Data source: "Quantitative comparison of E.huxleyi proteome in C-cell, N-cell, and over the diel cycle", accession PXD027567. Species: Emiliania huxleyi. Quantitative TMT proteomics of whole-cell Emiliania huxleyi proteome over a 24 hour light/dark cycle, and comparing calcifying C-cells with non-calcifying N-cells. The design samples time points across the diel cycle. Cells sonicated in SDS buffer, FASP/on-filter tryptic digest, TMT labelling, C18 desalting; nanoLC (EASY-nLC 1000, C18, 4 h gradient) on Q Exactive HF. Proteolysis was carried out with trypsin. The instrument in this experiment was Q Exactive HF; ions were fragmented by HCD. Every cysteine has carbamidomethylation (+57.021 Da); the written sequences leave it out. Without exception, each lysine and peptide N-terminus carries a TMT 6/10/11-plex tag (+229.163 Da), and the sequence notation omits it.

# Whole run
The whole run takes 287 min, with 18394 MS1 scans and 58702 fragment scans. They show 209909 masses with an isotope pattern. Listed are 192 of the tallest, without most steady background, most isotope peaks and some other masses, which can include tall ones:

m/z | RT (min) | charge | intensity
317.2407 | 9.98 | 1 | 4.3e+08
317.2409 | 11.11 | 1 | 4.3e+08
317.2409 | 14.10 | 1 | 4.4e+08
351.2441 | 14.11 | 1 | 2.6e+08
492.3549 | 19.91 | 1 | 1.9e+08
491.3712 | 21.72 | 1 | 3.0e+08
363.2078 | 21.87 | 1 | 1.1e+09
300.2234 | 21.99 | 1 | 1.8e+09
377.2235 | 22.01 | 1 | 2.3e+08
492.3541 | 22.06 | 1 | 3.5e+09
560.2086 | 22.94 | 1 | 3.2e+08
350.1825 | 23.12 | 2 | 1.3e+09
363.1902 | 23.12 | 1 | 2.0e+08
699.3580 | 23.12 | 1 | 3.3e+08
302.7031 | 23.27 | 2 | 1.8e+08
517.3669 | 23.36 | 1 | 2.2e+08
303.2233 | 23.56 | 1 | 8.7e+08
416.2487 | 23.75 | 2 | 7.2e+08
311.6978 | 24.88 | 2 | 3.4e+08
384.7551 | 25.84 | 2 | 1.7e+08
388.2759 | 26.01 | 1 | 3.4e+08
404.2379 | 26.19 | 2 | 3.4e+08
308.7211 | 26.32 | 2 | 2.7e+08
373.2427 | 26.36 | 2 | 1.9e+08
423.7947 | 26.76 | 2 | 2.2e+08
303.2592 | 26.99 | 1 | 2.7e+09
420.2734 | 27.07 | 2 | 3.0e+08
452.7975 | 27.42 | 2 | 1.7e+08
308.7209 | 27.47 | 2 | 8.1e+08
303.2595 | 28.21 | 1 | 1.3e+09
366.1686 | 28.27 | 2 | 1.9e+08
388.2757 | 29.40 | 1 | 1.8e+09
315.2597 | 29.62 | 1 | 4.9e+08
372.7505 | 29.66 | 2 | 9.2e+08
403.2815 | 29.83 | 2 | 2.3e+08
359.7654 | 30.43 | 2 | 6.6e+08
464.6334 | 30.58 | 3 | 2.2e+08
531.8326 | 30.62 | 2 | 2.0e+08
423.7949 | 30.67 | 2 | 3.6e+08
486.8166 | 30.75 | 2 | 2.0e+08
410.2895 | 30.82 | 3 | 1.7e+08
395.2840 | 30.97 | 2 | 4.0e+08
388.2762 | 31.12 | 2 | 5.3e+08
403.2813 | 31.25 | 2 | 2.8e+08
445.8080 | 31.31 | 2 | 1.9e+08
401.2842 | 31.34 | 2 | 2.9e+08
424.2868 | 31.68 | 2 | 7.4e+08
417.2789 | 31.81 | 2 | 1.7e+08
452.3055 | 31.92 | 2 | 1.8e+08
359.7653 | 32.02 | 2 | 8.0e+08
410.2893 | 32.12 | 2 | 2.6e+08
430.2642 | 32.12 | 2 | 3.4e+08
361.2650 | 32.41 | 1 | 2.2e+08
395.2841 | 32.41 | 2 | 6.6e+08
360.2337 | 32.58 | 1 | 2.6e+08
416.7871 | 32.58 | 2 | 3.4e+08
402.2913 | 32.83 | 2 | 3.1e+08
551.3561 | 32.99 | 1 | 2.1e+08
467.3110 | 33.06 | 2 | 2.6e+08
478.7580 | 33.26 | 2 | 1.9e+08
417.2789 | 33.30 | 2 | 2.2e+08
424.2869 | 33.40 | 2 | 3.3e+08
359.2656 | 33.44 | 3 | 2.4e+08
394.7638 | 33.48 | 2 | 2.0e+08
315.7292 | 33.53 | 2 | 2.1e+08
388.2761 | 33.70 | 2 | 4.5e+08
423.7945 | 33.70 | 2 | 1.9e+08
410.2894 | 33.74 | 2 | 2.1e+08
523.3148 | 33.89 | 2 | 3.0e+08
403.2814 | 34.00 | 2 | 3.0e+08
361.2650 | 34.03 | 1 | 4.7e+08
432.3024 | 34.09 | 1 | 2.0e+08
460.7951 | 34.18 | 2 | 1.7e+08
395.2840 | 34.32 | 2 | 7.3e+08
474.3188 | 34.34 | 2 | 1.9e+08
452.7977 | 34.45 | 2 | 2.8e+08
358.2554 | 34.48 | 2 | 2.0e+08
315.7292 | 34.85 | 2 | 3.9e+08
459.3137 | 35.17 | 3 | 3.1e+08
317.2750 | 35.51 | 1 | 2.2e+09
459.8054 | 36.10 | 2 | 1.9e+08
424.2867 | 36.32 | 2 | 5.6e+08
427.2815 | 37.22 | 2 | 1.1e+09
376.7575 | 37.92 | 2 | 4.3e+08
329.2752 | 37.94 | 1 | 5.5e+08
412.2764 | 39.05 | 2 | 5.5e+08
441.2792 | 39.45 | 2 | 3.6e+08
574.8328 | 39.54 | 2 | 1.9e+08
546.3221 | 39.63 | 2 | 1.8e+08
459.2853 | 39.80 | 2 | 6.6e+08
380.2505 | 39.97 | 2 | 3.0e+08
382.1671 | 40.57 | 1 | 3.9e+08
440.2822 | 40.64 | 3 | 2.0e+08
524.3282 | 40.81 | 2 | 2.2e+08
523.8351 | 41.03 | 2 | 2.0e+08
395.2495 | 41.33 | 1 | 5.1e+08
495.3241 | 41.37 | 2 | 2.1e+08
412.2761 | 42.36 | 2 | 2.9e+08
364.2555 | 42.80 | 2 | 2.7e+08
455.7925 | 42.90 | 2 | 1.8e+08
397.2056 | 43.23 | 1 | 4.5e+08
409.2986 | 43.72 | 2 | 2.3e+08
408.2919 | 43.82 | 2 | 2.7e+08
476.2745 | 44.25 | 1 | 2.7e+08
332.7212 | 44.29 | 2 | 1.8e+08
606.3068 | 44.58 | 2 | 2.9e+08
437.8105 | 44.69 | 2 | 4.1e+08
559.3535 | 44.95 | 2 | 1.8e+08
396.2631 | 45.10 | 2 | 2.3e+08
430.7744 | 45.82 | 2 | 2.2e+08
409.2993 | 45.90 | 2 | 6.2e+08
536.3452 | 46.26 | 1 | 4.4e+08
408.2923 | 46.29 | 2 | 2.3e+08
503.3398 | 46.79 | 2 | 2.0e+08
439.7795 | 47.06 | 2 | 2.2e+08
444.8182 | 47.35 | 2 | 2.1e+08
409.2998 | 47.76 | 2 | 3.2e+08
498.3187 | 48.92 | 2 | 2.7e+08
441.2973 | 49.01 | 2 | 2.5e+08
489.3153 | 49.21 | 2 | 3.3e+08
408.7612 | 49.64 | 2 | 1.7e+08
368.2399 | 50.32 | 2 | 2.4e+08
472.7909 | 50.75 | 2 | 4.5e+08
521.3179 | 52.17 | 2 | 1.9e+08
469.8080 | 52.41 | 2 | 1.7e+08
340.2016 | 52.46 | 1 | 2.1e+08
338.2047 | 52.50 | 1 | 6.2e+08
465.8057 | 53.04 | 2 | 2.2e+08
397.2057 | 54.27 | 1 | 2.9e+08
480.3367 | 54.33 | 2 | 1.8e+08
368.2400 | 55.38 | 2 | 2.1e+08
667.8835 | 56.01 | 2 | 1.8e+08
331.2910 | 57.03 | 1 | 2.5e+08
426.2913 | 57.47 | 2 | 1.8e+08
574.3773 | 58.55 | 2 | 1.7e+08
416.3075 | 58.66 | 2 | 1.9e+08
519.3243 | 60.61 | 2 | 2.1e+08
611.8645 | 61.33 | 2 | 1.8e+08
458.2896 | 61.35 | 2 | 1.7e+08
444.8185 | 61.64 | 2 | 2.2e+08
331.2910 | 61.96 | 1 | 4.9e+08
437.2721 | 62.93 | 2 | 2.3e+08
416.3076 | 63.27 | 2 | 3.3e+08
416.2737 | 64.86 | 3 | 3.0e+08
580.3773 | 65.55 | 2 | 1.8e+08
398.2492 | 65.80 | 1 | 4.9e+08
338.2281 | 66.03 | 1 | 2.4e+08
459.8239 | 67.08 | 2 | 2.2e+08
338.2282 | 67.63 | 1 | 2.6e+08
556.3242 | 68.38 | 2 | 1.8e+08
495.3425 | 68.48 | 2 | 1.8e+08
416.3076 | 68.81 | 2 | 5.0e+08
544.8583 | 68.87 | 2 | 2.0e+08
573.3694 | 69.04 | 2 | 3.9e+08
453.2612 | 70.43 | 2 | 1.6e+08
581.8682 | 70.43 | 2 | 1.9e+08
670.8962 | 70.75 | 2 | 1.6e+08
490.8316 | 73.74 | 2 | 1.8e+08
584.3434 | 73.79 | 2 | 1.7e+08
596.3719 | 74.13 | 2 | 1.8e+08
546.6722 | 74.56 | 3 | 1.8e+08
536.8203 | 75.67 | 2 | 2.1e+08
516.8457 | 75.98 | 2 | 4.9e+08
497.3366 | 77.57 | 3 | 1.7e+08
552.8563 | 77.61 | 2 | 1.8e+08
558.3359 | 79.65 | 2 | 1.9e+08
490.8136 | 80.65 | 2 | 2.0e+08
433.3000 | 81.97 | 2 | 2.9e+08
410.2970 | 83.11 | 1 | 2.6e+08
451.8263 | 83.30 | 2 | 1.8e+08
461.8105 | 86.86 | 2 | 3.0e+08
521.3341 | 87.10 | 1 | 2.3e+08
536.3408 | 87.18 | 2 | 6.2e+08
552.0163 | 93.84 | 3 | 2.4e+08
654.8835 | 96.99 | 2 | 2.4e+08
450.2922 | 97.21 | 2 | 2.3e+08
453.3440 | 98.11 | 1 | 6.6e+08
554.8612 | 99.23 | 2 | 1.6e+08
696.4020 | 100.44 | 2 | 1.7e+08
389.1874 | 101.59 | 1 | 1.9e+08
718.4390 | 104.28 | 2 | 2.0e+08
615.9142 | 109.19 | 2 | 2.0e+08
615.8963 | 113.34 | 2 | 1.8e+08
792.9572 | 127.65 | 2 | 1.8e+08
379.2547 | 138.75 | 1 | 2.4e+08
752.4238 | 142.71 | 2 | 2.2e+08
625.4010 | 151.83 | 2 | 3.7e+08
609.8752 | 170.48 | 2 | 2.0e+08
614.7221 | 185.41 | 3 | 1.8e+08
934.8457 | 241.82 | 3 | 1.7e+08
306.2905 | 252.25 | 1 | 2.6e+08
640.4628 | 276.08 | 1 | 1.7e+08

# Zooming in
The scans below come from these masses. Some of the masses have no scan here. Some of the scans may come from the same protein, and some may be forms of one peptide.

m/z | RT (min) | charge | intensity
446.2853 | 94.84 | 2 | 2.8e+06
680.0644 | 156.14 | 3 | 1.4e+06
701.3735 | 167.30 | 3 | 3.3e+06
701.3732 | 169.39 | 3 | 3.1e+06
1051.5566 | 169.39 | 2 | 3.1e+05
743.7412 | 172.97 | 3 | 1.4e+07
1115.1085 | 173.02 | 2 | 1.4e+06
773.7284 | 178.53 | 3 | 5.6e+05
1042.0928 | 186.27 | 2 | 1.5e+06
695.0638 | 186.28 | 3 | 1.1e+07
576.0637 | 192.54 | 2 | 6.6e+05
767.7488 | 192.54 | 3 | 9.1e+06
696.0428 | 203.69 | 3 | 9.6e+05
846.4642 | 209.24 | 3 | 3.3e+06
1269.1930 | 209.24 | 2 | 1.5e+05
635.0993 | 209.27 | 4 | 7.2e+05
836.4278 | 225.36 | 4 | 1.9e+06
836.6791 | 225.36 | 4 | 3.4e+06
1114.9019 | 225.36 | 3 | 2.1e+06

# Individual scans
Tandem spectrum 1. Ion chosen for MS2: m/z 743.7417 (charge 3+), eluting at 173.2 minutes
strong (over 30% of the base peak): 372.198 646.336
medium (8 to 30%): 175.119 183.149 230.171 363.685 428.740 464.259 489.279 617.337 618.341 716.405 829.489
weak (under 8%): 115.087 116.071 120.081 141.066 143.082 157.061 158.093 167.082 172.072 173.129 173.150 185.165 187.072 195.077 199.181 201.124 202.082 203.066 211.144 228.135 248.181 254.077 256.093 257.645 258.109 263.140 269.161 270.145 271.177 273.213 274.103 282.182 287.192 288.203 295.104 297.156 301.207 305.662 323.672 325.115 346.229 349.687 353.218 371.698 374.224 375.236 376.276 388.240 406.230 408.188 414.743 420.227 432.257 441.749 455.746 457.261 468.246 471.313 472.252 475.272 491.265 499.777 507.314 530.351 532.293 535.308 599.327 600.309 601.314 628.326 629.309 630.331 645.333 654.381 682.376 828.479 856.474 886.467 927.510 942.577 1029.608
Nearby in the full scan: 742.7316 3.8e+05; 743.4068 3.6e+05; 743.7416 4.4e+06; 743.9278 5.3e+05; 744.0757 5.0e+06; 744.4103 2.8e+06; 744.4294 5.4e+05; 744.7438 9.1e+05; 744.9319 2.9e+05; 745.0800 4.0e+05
Interpreted peaks:
175.119	y1
288.203	y2
375.236	y3
432.257	y4
489.279	y5
617.337	y6
716.405	y7
829.489	y8
942.577	y9
1029.608	y10
287.192	b1
374.224	b2
475.272	b3
532.293	b4
646.336	b5
856.474	b7
927.510	b8
158.093	y1-NH3
271.177	y2-NH3
472.252	y5-NH3
599.327	y6-H2O
600.309	y6-NH3
457.261	b3-H2O
628.326	b5-H2O
629.309	b5-NH3
346.229	a2
618.341	a5
828.479	a7
115.087	internal-AA-CO
143.082	internal-AA
172.072	internal-GN
173.129	internal-SI-CO
183.149	internal-PL-CO
187.072	internal-AD
201.124	internal-SI
202.082	internal-GGS
203.066	internal-DS
211.144	internal-PL
228.135	internal-VQ
256.093	internal-ADS-H2O
258.109	internal-AAD
274.103	internal-ADS
282.182	internal-PLA
353.218	internal-PLAA
468.246	internal-PLAAD
230.171	tag ion
Top hit: GSTGNPLAADSSILVQGGSLR
Posterior probability: 99%
Alternatives: none found

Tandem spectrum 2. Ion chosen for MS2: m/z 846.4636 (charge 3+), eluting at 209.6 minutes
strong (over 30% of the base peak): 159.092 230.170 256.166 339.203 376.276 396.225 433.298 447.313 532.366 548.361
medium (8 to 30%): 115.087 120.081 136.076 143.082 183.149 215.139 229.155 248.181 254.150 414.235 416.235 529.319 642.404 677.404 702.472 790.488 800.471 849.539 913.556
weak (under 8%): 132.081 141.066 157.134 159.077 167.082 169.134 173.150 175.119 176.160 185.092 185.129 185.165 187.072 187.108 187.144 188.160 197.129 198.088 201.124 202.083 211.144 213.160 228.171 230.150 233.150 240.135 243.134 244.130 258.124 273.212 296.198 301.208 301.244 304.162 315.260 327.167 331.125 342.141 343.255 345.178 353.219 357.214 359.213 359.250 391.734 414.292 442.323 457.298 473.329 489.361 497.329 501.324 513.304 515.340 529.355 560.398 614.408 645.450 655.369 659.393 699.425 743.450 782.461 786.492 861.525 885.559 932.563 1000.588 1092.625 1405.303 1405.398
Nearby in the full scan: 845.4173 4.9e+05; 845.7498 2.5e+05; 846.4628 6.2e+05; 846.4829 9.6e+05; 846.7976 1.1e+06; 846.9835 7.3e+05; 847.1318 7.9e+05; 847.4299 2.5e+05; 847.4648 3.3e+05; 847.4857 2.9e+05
Interpreted peaks:
376.276	y1
447.313	y2
548.361	y3
677.404	y4
339.203	y4++
790.488	y5
861.525	y6
932.563	y7
359.213	b1
416.235	b2
529.319	b3
642.404	b4
743.450	b5
800.471	b6
913.556	b7
1000.588	b8
359.250	y1-NH3
659.393	y4-H2O
782.461	b6-H2O
501.324	a3
614.408	a4
885.559	a7
202.083	internal-SGG
256.166	internal-AAL
159.092	immonium W
230.170	tag ion
Top hit: EGLLTGISGGGTM[+15.9949]WAALETAK
Posterior probability: 99%
Alternatives: none found

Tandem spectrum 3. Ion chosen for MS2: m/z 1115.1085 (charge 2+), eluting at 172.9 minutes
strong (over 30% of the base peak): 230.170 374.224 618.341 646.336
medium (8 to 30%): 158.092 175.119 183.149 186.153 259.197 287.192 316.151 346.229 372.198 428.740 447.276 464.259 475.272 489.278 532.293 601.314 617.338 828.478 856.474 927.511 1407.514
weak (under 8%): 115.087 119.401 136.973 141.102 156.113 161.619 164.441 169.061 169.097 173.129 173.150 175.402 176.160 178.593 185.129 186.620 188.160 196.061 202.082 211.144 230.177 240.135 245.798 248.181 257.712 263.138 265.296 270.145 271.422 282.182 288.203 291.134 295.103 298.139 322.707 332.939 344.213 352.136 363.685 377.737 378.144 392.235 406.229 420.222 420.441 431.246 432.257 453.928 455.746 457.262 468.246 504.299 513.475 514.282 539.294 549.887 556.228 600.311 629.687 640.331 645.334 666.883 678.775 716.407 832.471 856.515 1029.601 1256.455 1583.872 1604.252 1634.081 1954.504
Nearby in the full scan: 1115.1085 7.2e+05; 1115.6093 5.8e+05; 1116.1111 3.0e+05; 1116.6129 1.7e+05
Same neutral mass as scan 1, at another charge and at about the same time. Shared peaks include that scan's b8, y1, y2, y4, y5, y6, y7 and y10.
Interpreted peaks:
175.119	y1
288.203	y2
432.257	y4
489.278	y5
617.338	y6
716.407	y7
1029.601	y10
1583.872	y16
287.192	b1
374.224	b2
475.272	b3
532.293	b4
646.336	b5
856.474	b7
927.511	b8
158.092	y1-NH3
600.311	y6-NH3
457.262	b3-H2O
514.282	b4-H2O
259.197	a1
346.229	a2
447.276	a3
504.299	a4
618.341	a5
828.478	a7
183.149	internal-PL-CO
185.129	internal-LA
202.082	internal-GGS
211.144	internal-PL
282.182	internal-PLA
468.246	internal-PLAAD
230.170	tag ion
Top hit: GSTGNPLAADSSILVQGGSLR
Posterior probability: 99%
Alternatives: none found

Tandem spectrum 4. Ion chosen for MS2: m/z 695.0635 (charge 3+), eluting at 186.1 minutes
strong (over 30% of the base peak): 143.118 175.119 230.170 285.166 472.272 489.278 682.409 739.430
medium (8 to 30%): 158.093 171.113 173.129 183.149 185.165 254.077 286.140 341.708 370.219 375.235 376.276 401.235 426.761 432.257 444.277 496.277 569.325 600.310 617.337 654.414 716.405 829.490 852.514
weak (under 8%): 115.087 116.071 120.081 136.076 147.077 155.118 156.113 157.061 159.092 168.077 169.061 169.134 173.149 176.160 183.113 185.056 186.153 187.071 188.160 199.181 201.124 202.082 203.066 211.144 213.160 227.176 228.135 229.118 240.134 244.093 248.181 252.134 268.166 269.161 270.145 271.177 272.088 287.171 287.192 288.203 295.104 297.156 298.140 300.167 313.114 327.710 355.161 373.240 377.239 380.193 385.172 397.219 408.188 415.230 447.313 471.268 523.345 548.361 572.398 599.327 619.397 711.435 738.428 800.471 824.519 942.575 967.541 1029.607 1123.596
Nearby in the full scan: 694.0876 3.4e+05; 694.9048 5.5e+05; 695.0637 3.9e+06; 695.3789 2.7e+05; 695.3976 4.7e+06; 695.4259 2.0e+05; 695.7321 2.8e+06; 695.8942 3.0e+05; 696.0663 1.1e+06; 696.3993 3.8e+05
Interpreted peaks:
175.119	y1
288.203	y2
375.235	y3
432.257	y4
489.278	y5
617.337	y6
716.405	y7
829.490	y8
942.575	y9
1029.607	y10
287.192	b1
401.235	b2
472.272	b3
569.325	b4
682.409	b5
739.430	b6
852.514	b7
967.541	b8
158.093	y1-NH3
271.177	y2-NH3
415.230	y4-NH3
471.268	y5-H2O
599.327	y6-H2O
600.310	y6-NH3
300.167	y6-H2O++
1123.596	b10-H2O
373.240	a2
444.277	a3
654.414	a5
711.435	a6
824.519	a7
143.118	internal-LG-CO
171.113	internal-LG
173.129	internal-SI-CO
183.113	internal-SI-H2O
183.149	internal-PL-CO
185.056	internal-DS-H2O
185.165	internal-LV-CO
199.181	internal-IL-CO
201.124	internal-SI
202.082	internal-GGS
203.066	internal-DS
211.144	internal-PL
213.160	internal-LV
227.176	internal-IL
228.135	internal-VQ
229.118	internal-ID
268.166	internal-PLG
286.140	internal-GID
496.277	internal-PLGID
230.170	tag ion
Top hit: GNAPLGIDSSILVQGGSLR
Posterior probability: 99%
Alternatives: none found

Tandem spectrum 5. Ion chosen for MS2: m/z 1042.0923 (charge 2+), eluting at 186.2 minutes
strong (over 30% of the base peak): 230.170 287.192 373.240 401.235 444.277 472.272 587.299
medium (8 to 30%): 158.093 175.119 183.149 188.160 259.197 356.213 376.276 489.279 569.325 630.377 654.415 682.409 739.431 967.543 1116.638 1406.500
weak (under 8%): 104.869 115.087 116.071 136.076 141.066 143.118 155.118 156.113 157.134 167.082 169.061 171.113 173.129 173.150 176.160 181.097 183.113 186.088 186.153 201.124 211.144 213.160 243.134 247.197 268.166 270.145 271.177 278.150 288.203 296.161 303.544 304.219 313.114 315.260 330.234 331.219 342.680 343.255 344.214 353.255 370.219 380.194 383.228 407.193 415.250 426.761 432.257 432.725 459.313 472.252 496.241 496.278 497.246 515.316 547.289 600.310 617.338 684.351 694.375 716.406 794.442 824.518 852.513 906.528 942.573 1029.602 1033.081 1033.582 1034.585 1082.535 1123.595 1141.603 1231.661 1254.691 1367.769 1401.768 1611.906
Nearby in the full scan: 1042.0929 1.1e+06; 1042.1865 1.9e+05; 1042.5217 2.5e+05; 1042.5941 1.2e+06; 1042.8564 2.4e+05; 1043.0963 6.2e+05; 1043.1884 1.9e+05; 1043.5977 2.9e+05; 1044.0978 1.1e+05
Same neutral mass as scan 4, at another charge and at about the same time. Shared peaks include that scan's y1, y2, y4, y5, y6, y7, y9 and y10.
Interpreted peaks:
175.119	y1
288.203	y2
432.257	y4
489.279	y5
617.338	y6
716.406	y7
942.573	y9
1029.602	y10
1116.638	y11
1231.661	y12
1401.768	y14
1611.906	y16
287.192	b1
401.235	b2
472.272	b3
569.325	b4
682.409	b5
739.431	b6
852.513	b7
967.543	b8
1141.603	b10
1254.691	b11
1367.769	b12
158.093	y1-NH3
271.177	y2-NH3
472.252	y5-NH3
600.310	y6-NH3
383.228	b2-H2O
1123.595	b10-H2O
259.197	a1
373.240	a2
444.277	a3
654.415	a5
824.518	a7
1033.081	p-H2O++
1033.582	p-NH3++
143.118	internal-LG-CO
171.113	internal-LG
173.129	internal-SI-CO
183.113	internal-SI-H2O
183.149	internal-PL-CO
186.088	internal-NA
201.124	internal-SI
211.144	internal-PL
213.160	internal-LV
268.166	internal-PLG
496.278	internal-PLGID
230.170	tag ion
Top hit: GNAPLGIDSSILVQGGSLR
Posterior probability: 99%
Alternatives: none found

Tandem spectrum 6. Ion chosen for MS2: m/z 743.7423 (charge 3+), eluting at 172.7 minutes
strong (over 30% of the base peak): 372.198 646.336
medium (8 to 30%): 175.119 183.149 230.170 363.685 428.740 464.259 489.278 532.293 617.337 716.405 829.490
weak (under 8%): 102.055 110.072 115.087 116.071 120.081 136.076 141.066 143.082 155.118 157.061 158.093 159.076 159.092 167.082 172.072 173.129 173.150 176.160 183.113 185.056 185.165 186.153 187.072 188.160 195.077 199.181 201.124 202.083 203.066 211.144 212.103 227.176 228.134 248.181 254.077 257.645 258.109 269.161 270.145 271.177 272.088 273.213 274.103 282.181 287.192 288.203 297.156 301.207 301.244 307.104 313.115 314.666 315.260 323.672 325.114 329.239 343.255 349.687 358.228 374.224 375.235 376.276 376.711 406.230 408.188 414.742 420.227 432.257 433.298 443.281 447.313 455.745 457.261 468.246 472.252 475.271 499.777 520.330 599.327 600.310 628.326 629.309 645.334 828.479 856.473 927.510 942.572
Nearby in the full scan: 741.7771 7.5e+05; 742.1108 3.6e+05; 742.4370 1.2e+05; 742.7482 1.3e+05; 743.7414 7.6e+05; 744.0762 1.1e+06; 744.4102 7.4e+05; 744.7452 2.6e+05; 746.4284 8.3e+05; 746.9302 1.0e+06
The same precursor as scan 1. Shared peaks include that scan's y2, y3, y4, y5, y6, y7, y8 and y9.
Interpreted peaks:
175.119	y1
288.203	y2
375.235	y3
432.257	y4
489.278	y5
617.337	y6
716.405	y7
829.490	y8
942.572	y9
287.192	b1
374.224	b2
475.271	b3
532.293	b4
646.336	b5
856.473	b7
927.510	b8
158.093	y1-NH3
271.177	y2-NH3
472.252	y5-NH3
599.327	y6-H2O
600.310	y6-NH3
457.261	b3-H2O
628.326	b5-H2O
629.309	b5-NH3
828.479	a7
115.087	internal-AA-CO
141.066	internal-TG-H2O
143.082	internal-AA
159.076	internal-TG
172.072	internal-GN
173.129	internal-SI-CO
183.113	internal-SI-H2O
183.149	internal-PL-CO
185.056	internal-DS-H2O
187.072	internal-AD
199.181	internal-IL-CO
201.124	internal-SI
202.083	internal-GGS
203.066	internal-DS
211.144	internal-PL
212.103	internal-NP
227.176	internal-IL
228.134	internal-VQ
258.109	internal-AAD
274.103	internal-ADS
282.181	internal-PLA
468.246	internal-PLAAD
230.170	tag ion
Top hit: GSTGNPLAADSSILVQGGSLR
Posterior probability: 99%
Alternatives: none found

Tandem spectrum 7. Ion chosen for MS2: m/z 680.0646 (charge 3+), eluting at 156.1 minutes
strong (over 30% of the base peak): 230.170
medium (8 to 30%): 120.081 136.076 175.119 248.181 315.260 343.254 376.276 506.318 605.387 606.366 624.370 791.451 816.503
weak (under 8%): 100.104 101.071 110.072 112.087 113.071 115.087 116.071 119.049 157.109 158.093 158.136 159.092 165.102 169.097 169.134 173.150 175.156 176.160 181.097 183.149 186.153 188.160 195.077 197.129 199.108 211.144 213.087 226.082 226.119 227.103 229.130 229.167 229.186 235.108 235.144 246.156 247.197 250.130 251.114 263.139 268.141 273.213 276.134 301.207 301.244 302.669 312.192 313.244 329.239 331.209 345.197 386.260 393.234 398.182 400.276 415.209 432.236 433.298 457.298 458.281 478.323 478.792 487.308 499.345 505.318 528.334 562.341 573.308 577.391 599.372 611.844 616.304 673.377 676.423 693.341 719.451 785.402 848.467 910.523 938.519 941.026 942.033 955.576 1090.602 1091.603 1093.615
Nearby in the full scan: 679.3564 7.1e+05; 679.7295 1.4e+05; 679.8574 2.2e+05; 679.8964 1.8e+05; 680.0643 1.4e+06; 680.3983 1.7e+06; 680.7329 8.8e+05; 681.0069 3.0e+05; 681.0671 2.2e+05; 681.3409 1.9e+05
Interpreted peaks:
376.276	y1
505.318	y2
606.366	y3
719.451	y4
816.503	y5
624.370	y8++
848.467	y12++
343.254	b1
506.318	b2
605.387	b3
676.423	b4
791.451	b5
938.519	b6
611.844	b8++
487.308	y2-H2O
955.576	y6-NH3
315.260	a1
478.323	a2
577.391	a3
910.523	a6
183.149	internal-PI-CO
211.144	internal-PI
235.144	internal-YV-CO
263.139	internal-YV
276.134	internal-FQ
312.192	internal-PIT
432.236	internal-FQR
101.071	immonium Q
112.087	immonium R-NH3
120.081	immonium F
136.076	immonium Y
230.170	tag ion
Top hit: LYVADFQRPITEK
Posterior probability: 99%
Alternatives: none found

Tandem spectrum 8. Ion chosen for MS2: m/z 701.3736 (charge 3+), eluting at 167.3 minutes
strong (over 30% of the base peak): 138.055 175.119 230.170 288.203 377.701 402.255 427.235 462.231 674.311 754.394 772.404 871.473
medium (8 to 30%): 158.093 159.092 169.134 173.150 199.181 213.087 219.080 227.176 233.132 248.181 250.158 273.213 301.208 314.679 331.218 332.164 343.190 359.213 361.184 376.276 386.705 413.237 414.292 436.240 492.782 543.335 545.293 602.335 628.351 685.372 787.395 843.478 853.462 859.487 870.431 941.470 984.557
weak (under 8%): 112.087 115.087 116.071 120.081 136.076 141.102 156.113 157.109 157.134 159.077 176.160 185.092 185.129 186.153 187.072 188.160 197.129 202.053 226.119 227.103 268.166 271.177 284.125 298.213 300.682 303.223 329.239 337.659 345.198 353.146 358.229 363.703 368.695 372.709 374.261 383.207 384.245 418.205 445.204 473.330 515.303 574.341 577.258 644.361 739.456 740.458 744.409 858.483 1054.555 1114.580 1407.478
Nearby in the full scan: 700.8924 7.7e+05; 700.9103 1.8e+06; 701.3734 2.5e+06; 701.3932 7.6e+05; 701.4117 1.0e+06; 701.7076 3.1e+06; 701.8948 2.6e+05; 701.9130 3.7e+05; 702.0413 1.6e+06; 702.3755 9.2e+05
Interpreted peaks:
175.119	y1
361.184	y3
462.231	y4
577.258	y5
674.311	y6
337.659	y6++
787.395	y7
331.218	b1
402.255	b2
628.351	b4
685.372	b5
772.404	b6
871.473	b7
984.557	b8
157.109	y1-H2O
158.093	y1-NH3
445.204	y4-NH3
870.431	y8-CH4SO
941.470	y9-CH4SO
1054.555	y10-CH4SO
384.245	b2-H2O
754.394	b6-H2O
853.462	b7-H2O
303.223	a1
374.261	a2
744.409	a6
843.478	a7
157.134	internal-LA-CO
159.077	internal-TG
185.092	internal-PD-CO
185.129	internal-LA
187.072	internal-EG
199.181	internal-IL-CO
213.087	internal-PD
219.080	internal-AM[+15.9949]
227.103	internal-PE
227.176	internal-IL
284.125	internal-PEG
298.213	internal-ILA
332.164	internal-LAM[+15.9949]
112.087	immonium R-NH3
230.170	tag ion
Top hit: TAPEGSVILAM[+15.9949]LPDTGER
Posterior probability: 99%
Alternatives: none found

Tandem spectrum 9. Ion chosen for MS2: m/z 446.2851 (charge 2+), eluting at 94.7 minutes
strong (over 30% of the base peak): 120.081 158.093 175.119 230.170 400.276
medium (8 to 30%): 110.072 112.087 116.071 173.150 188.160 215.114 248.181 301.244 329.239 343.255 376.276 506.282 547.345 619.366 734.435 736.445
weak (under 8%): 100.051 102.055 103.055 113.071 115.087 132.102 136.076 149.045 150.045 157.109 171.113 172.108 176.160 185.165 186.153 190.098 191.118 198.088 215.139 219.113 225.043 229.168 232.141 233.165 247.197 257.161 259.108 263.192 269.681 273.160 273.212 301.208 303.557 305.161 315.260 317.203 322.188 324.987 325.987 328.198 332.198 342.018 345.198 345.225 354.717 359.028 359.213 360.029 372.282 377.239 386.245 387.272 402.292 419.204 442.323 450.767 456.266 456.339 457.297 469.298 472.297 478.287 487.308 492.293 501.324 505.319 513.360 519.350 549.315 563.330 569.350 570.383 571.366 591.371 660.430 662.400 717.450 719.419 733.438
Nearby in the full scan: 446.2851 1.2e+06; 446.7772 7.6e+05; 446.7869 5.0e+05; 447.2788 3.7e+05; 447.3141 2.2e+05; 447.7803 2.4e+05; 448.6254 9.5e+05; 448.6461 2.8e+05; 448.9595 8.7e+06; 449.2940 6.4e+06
Interpreted peaks: none
Top hit: unassigned

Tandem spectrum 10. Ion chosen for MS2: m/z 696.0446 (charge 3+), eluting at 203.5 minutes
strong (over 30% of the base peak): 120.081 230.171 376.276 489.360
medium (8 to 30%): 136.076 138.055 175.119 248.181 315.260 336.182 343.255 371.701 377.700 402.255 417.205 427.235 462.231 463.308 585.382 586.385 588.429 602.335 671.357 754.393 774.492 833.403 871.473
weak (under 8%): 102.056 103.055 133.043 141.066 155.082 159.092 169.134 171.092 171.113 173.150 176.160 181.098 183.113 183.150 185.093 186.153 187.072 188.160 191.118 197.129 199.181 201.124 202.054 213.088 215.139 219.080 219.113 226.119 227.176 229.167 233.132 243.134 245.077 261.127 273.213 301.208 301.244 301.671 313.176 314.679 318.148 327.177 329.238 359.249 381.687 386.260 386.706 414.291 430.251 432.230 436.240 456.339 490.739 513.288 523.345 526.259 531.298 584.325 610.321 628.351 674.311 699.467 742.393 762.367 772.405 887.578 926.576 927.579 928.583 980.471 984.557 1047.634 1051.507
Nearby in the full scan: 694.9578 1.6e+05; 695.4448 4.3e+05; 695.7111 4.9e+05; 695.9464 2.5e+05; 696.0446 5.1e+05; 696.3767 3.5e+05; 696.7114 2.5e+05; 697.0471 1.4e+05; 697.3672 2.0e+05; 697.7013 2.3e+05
Interpreted peaks:
376.276	y1
489.360	y2
588.429	y3
774.492	y5
887.578	y6
742.393	y11++
301.208	b1
430.251	b2
531.298	b3
602.335	b4
762.367	b5
833.403	b6
980.471	b7
1051.507	b8
359.249	y1-NH3
699.467	y4-H2O
513.288	b3-H2O
584.325	b4-H2O
273.213	a1
402.255	a2
318.148	internal-M[+15.9949]IG
102.056	immonium E
120.081	immonium F
133.043	immonium C(cam)
230.171	tag ion
Top hit: AETACAFAM[+15.9949]IGEVLK picked at isotope +1
Posterior probability: 90%
Alternatives: none found

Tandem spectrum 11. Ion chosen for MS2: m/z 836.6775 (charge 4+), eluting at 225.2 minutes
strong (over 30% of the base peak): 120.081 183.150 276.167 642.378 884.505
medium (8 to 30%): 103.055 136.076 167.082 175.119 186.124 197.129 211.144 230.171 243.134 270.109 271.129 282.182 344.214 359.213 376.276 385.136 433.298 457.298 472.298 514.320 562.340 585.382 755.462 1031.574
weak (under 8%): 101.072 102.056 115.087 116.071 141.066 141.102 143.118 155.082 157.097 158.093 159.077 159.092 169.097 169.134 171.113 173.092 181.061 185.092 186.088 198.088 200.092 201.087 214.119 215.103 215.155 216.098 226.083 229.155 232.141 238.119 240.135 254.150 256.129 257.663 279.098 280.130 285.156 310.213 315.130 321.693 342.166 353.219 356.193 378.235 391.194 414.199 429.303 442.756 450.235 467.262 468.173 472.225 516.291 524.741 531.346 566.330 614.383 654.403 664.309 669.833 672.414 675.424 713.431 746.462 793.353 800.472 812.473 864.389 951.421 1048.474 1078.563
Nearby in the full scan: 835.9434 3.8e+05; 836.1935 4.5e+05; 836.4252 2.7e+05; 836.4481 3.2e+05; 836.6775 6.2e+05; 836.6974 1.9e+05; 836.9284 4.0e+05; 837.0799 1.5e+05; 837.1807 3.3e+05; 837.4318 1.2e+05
Interpreted peaks:
175.119	y1
276.167	y2
391.194	y3
664.309	y5
793.353	y6
864.389	y7
951.421	y8
1048.474	y9
524.741	y9++
344.214	b1
457.298	b2
514.320	b3
642.378	b4
755.462	b5
884.505	b6
1031.574	b7
158.093	y1-NH3
429.303	a2
614.383	a4
238.119	internal-APS-H2O
256.129	internal-APS
282.182	internal-PLA
285.156	internal-ANV
315.130	internal-AEN
353.219	internal-PLAA
356.193	internal-AANV
414.199	internal-VAEN
467.262	internal-PLAAN
566.330	internal-PLAANV
101.072	immonium Q
102.056	immonium E
120.081	immonium F
230.171	tag ion
Top hit: NIGQIEFPLAANVVAENVDAPSAECLDTR picked at isotope +1
Posterior probability: 85%
Alternatives: NIGQIEFPLAANVVAEN[+0.9840]VDAPSAECLDTR, probability 5%; NIGQIEFPLAAN[+0.9840]VVAENVDAPSAECLDTR, probability 5%
The extra dalton could be deamidation or an isotope peak.

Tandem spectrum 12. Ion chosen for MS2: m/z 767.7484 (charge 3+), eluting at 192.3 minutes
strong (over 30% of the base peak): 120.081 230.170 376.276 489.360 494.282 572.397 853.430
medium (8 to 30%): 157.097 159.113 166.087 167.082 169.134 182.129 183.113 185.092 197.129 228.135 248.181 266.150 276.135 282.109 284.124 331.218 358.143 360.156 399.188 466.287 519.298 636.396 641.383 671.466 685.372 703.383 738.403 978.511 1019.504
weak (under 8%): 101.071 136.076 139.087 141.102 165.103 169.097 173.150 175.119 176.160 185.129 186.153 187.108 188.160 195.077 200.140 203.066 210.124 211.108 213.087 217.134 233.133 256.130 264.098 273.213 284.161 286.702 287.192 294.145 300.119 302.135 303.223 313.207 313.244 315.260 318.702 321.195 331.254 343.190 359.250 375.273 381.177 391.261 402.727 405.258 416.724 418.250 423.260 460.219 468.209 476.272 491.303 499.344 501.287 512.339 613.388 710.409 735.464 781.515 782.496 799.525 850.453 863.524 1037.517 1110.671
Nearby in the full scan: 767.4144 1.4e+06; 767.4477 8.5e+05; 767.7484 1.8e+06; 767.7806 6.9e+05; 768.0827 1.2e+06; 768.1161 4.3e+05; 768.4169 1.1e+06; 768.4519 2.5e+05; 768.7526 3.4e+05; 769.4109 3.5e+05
Interpreted peaks:
376.276	y1
489.360	y2
636.396	y3
318.702	y3++
735.464	y4
863.524	y5
331.218	b1
494.282	b2
738.403	b4
853.430	b5
1037.517	b7
359.250	y1-NH3
572.397	y3-CH4SO
286.702	y3-CH4SO++
671.466	y4-CH4SO
799.525	y5-CH4SO
476.272	b2-H2O
1019.504	b7-H2O
303.223	a1
466.287	a2
710.409	a4
266.150	internal-PSV-H2O
282.109	internal-DPS-H2O
284.124	internal-SVD-H2O
284.161	internal-PSV
300.119	internal-DPS
302.135	internal-SVD
360.156	internal-PFD
399.188	internal-DPSV
101.071	immonium Q
120.081	immonium F
136.076	immonium Y
230.170	tag ion
Top hit: TYPFDPSVDSVQVM[+15.9949]LK picked at isotope +1
Posterior probability: 99%
Alternatives: none found

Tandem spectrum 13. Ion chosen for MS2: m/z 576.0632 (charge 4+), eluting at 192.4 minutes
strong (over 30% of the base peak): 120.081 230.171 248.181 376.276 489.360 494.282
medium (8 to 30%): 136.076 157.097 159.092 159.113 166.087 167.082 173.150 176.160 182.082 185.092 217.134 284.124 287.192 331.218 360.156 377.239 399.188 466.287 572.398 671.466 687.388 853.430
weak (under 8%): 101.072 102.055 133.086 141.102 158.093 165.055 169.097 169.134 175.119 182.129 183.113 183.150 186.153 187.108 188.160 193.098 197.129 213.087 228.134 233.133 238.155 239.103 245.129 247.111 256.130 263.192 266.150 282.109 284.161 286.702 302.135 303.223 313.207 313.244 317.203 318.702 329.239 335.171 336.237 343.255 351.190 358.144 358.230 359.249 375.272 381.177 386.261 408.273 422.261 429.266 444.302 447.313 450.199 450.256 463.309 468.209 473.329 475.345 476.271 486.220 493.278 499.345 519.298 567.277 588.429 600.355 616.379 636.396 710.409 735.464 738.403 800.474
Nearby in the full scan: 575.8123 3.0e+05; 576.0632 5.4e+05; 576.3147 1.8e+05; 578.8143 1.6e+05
Interpreted peaks:
376.276	y1
489.360	y2
636.396	y3
318.702	y3++
735.464	y4
331.218	b1
494.282	b2
738.403	b4
853.430	b5
359.249	y1-NH3
572.398	y3-CH4SO
286.702	y3-CH4SO++
671.466	y4-CH4SO
476.271	b2-H2O
303.223	a1
466.287	a2
710.409	a4
266.150	internal-PSV-H2O
284.124	internal-SVD-H2O
284.161	internal-PSV
302.135	internal-SVD
360.156	internal-PFD
399.188	internal-DPSV
486.220	internal-PSVDS
101.072	immonium Q
120.081	immonium F
136.076	immonium Y
230.171	tag ion
Top hit: TYPFDPSVDSVQVM[+15.9949]LK picked at isotope +1
Posterior probability: 99%
Alternatives: none found

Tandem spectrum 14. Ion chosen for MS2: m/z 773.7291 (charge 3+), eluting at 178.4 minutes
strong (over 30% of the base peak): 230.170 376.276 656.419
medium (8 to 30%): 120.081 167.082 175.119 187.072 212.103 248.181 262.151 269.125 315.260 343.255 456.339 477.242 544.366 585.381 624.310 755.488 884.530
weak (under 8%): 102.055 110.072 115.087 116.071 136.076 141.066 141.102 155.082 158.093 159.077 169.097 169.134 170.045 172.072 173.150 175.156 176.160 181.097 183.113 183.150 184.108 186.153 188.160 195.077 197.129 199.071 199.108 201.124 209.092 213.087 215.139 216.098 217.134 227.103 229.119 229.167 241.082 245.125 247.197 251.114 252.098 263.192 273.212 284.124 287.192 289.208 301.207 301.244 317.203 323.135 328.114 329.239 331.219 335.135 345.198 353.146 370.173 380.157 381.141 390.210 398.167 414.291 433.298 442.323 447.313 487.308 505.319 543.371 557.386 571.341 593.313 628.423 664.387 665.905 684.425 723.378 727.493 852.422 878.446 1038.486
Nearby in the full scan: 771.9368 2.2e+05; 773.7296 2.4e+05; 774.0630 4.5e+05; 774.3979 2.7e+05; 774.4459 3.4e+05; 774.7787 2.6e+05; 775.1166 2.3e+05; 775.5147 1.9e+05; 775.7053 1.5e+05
Interpreted peaks:
175.119	y1
262.151	y2
390.210	y3
477.242	y4
624.310	y5
723.378	y6
852.422	y7
1038.486	y9
343.255	b1
456.339	b2
585.381	b3
656.419	b4
755.488	b5
884.530	b6
158.093	y1-NH3
245.125	y2-NH3
315.260	a1
557.386	a3
628.423	a4
727.493	a5
269.125	internal-PNG
398.167	internal-EPNG
102.055	immonium E
120.081	immonium F
230.170	tag ion
Top hit: LLEAVEPNGEGEEVFSQSR
Posterior probability: 99%
Alternatives: none found

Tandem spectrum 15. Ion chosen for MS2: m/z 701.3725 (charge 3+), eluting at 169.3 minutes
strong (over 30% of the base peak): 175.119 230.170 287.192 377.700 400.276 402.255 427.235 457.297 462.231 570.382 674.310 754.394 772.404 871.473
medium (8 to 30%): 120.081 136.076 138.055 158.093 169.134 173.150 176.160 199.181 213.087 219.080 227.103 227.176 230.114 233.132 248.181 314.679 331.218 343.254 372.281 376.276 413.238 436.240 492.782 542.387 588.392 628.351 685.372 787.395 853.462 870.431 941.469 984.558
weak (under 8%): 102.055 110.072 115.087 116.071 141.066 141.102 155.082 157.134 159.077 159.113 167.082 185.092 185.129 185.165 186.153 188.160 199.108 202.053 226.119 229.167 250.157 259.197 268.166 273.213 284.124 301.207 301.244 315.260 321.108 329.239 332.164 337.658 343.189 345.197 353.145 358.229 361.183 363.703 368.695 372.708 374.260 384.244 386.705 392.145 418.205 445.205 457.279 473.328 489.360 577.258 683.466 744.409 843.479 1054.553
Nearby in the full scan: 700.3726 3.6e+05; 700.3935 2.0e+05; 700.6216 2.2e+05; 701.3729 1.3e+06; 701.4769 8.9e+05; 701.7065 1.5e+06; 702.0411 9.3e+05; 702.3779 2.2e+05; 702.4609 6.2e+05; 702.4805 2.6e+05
Same precursor as scan 8, but 2 min later. Recurring here: that scan's b8, y1, y3, y4, y5, y6, y6++ and y7.
Interpreted peaks:
175.119	y1
361.183	y3
462.231	y4
577.258	y5
674.310	y6
337.658	y6++
787.395	y7
331.218	b1
402.255	b2
628.351	b4
685.372	b5
772.404	b6
871.473	b7
984.558	b8
158.093	y1-NH3
445.205	y4-NH3
870.431	y8-CH4SO
941.469	y9-CH4SO
1054.553	y10-CH4SO
384.244	b2-H2O
754.394	b6-H2O
853.462	b7-H2O
374.260	a2
744.409	a6
843.479	a7
284.124	internal-PEG
332.164	internal-LAM[+15.9949]
102.055	immonium E
230.170	tag ion
Top hit: TAPEGSVILAM[+15.9949]LPDTGER
Posterior probability: 99%
Alternatives: none found

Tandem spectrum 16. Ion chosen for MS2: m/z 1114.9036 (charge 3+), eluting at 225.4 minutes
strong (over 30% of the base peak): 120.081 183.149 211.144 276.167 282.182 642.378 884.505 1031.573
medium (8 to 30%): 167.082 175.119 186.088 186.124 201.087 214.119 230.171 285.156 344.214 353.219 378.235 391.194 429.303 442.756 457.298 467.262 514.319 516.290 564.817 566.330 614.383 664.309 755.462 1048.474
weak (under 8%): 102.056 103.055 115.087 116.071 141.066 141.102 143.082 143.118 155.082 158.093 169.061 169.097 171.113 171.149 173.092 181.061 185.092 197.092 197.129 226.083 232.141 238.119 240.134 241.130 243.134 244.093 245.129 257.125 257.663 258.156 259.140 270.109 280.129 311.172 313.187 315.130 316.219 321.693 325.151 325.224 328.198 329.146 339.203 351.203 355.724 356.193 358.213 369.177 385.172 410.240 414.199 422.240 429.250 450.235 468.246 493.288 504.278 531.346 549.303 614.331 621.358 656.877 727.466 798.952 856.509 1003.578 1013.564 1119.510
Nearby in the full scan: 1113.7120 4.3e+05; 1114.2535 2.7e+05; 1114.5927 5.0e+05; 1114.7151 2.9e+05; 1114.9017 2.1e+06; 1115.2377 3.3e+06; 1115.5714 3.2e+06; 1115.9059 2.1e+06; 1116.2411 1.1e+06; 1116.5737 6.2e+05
Interpreted peaks:
175.119	y1
276.167	y2
391.194	y3
504.278	y4
664.309	y5
1048.474	y9
1119.510	y10
344.214	b1
457.298	b2
514.319	b3
642.378	b4
755.462	b5
884.505	b6
1031.573	b7
158.093	y1-NH3
258.156	y2-H2O
259.140	y2-NH3
1013.564	b7-H2O
316.219	a1
429.303	a2
614.383	a4
727.466	a5
856.509	a6
1003.578	a7
115.087	internal-AA-CO
141.102	internal-AP-CO
143.082	internal-AA
143.118	internal-IG-CO
167.082	internal-PS-H2O
169.097	internal-AP
171.113	internal-IG
173.092	internal-AE-CO
183.149	internal-PL-CO
185.092	internal-PS
186.088	internal-GQ
186.124	internal-NV-CO
201.087	internal-AE
211.144	internal-PL
214.119	internal-NV
226.083	internal-EN-H2O
243.134	internal-IE
244.093	internal-EN
245.129	internal-FP
257.125	internal-AAN
282.182	internal-PLA
285.156	internal-ANV
313.187	internal-NVV
315.130	internal-AEN
329.146	internal-NVD
353.219	internal-PLAA
356.193	internal-AANV
358.213	internal-FPL
385.172	internal-PSAE
414.199	internal-VAEN
429.250	internal-FPLA
467.262	internal-PLAAN
566.330	internal-PLAANV
102.056	immonium E
120.081	immonium F
230.171	tag ion
Top hit: NIGQIEFPLAANVVAENVDAPSAECLDTR
Posterior probability: 99%
Alternatives: none found

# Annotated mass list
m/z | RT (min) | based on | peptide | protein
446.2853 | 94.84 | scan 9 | not assigned | -
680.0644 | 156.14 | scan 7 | LYVADFQRPITEK | Uncharacterized protein (R1ETU3)
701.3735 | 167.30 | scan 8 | TAPEGSVILAM[+15.9949]LPDTGER | Tryptophan synthase beta chain-like PALP domain-containing protein (A0A7S3SB86)
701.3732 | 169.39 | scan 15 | TAPEGSVILAM[+15.9949]LPDTGER | Tryptophan synthase beta chain-like PALP domain-containing protein (A0A7S3SB86)
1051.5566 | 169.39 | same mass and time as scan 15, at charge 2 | TAPEGSVILAM[+15.9949]LPDTGER | Tryptophan synthase beta chain-like PALP domain-containing protein (A0A7S3SB86)
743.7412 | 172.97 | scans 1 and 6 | GSTGNPLAADSSILVQGGSLR | a variant or close relative of Uncharacterized protein (R1F9Q5)
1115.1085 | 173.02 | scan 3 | GSTGNPLAADSSILVQGGSLR | a variant or close relative of Uncharacterized protein (R1F9Q5)
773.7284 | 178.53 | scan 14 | LLEAVEPNGEGEEVFSQSR | Uncharacterized protein (R1ETU3)
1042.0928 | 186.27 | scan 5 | GNAPLGIDSSILVQGGSLR | a variant or close relative of Uncharacterized protein (R1F9Q5)
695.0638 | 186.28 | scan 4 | GNAPLGIDSSILVQGGSLR | a variant or close relative of Uncharacterized protein (R1F9Q5)
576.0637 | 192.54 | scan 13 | TYPFDPSVDSVQVM[+15.9949]LK picked at isotope +1 | a variant or close relative of Uncharacterized protein (R1F9Q5)
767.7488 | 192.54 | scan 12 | TYPFDPSVDSVQVM[+15.9949]LK picked at isotope +1 | a variant or close relative of Uncharacterized protein (R1F9Q5)
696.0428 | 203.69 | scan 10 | AETACAFAM[+15.9949]IGEVLK picked at isotope +1 | -
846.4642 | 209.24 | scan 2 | EGLLTGISGGGTM[+15.9949]WAALETAK | Tryptophan synthase beta chain-like PALP domain-containing protein (A0A7S3SB86)
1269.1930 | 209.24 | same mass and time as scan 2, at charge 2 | EGLLTGISGGGTM[+15.9949]WAALETAK | Tryptophan synthase beta chain-like PALP domain-containing protein (A0A7S3SB86)
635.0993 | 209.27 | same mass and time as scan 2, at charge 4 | EGLLTGISGGGTM[+15.9949]WAALETAK | Tryptophan synthase beta chain-like PALP domain-containing protein (A0A7S3SB86)
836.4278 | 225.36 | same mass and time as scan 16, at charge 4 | NIGQIEFPLAANVVAENVDAPSAECLDTR | a variant or close relative of Uncharacterized protein (R1F9Q5)
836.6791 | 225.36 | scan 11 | NIGQIEFPLAANVVAENVDAPSAECLDTR picked at isotope +1 | a variant or close relative of Uncharacterized protein (R1F9Q5)
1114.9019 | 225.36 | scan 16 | NIGQIEFPLAANVVAENVDAPSAECLDTR | a variant or close relative of Uncharacterized protein (R1F9Q5)

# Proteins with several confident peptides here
- Scans 1, 3, 4, 5, 6, 11, 12, 13 and 16: 4 peptides of Uncharacterized protein (EMIHUDRAFT_99428, R1F9Q5) or of its close relatives.
- Scans 2, 8 and 15: 2 peptides of Tryptophan synthase beta chain-like PALP domain-containing protein (EHUX00137_LOCUS17614, A0A7S3SB86). These scans cover residues 318-356 of its 396 residues.
- Scans 7 and 14: 2 peptides of Uncharacterized protein (EMIHUDRAFT_462894, R1ETU3). These scans cover residues 82-94 and 126-144 of its 194 residues.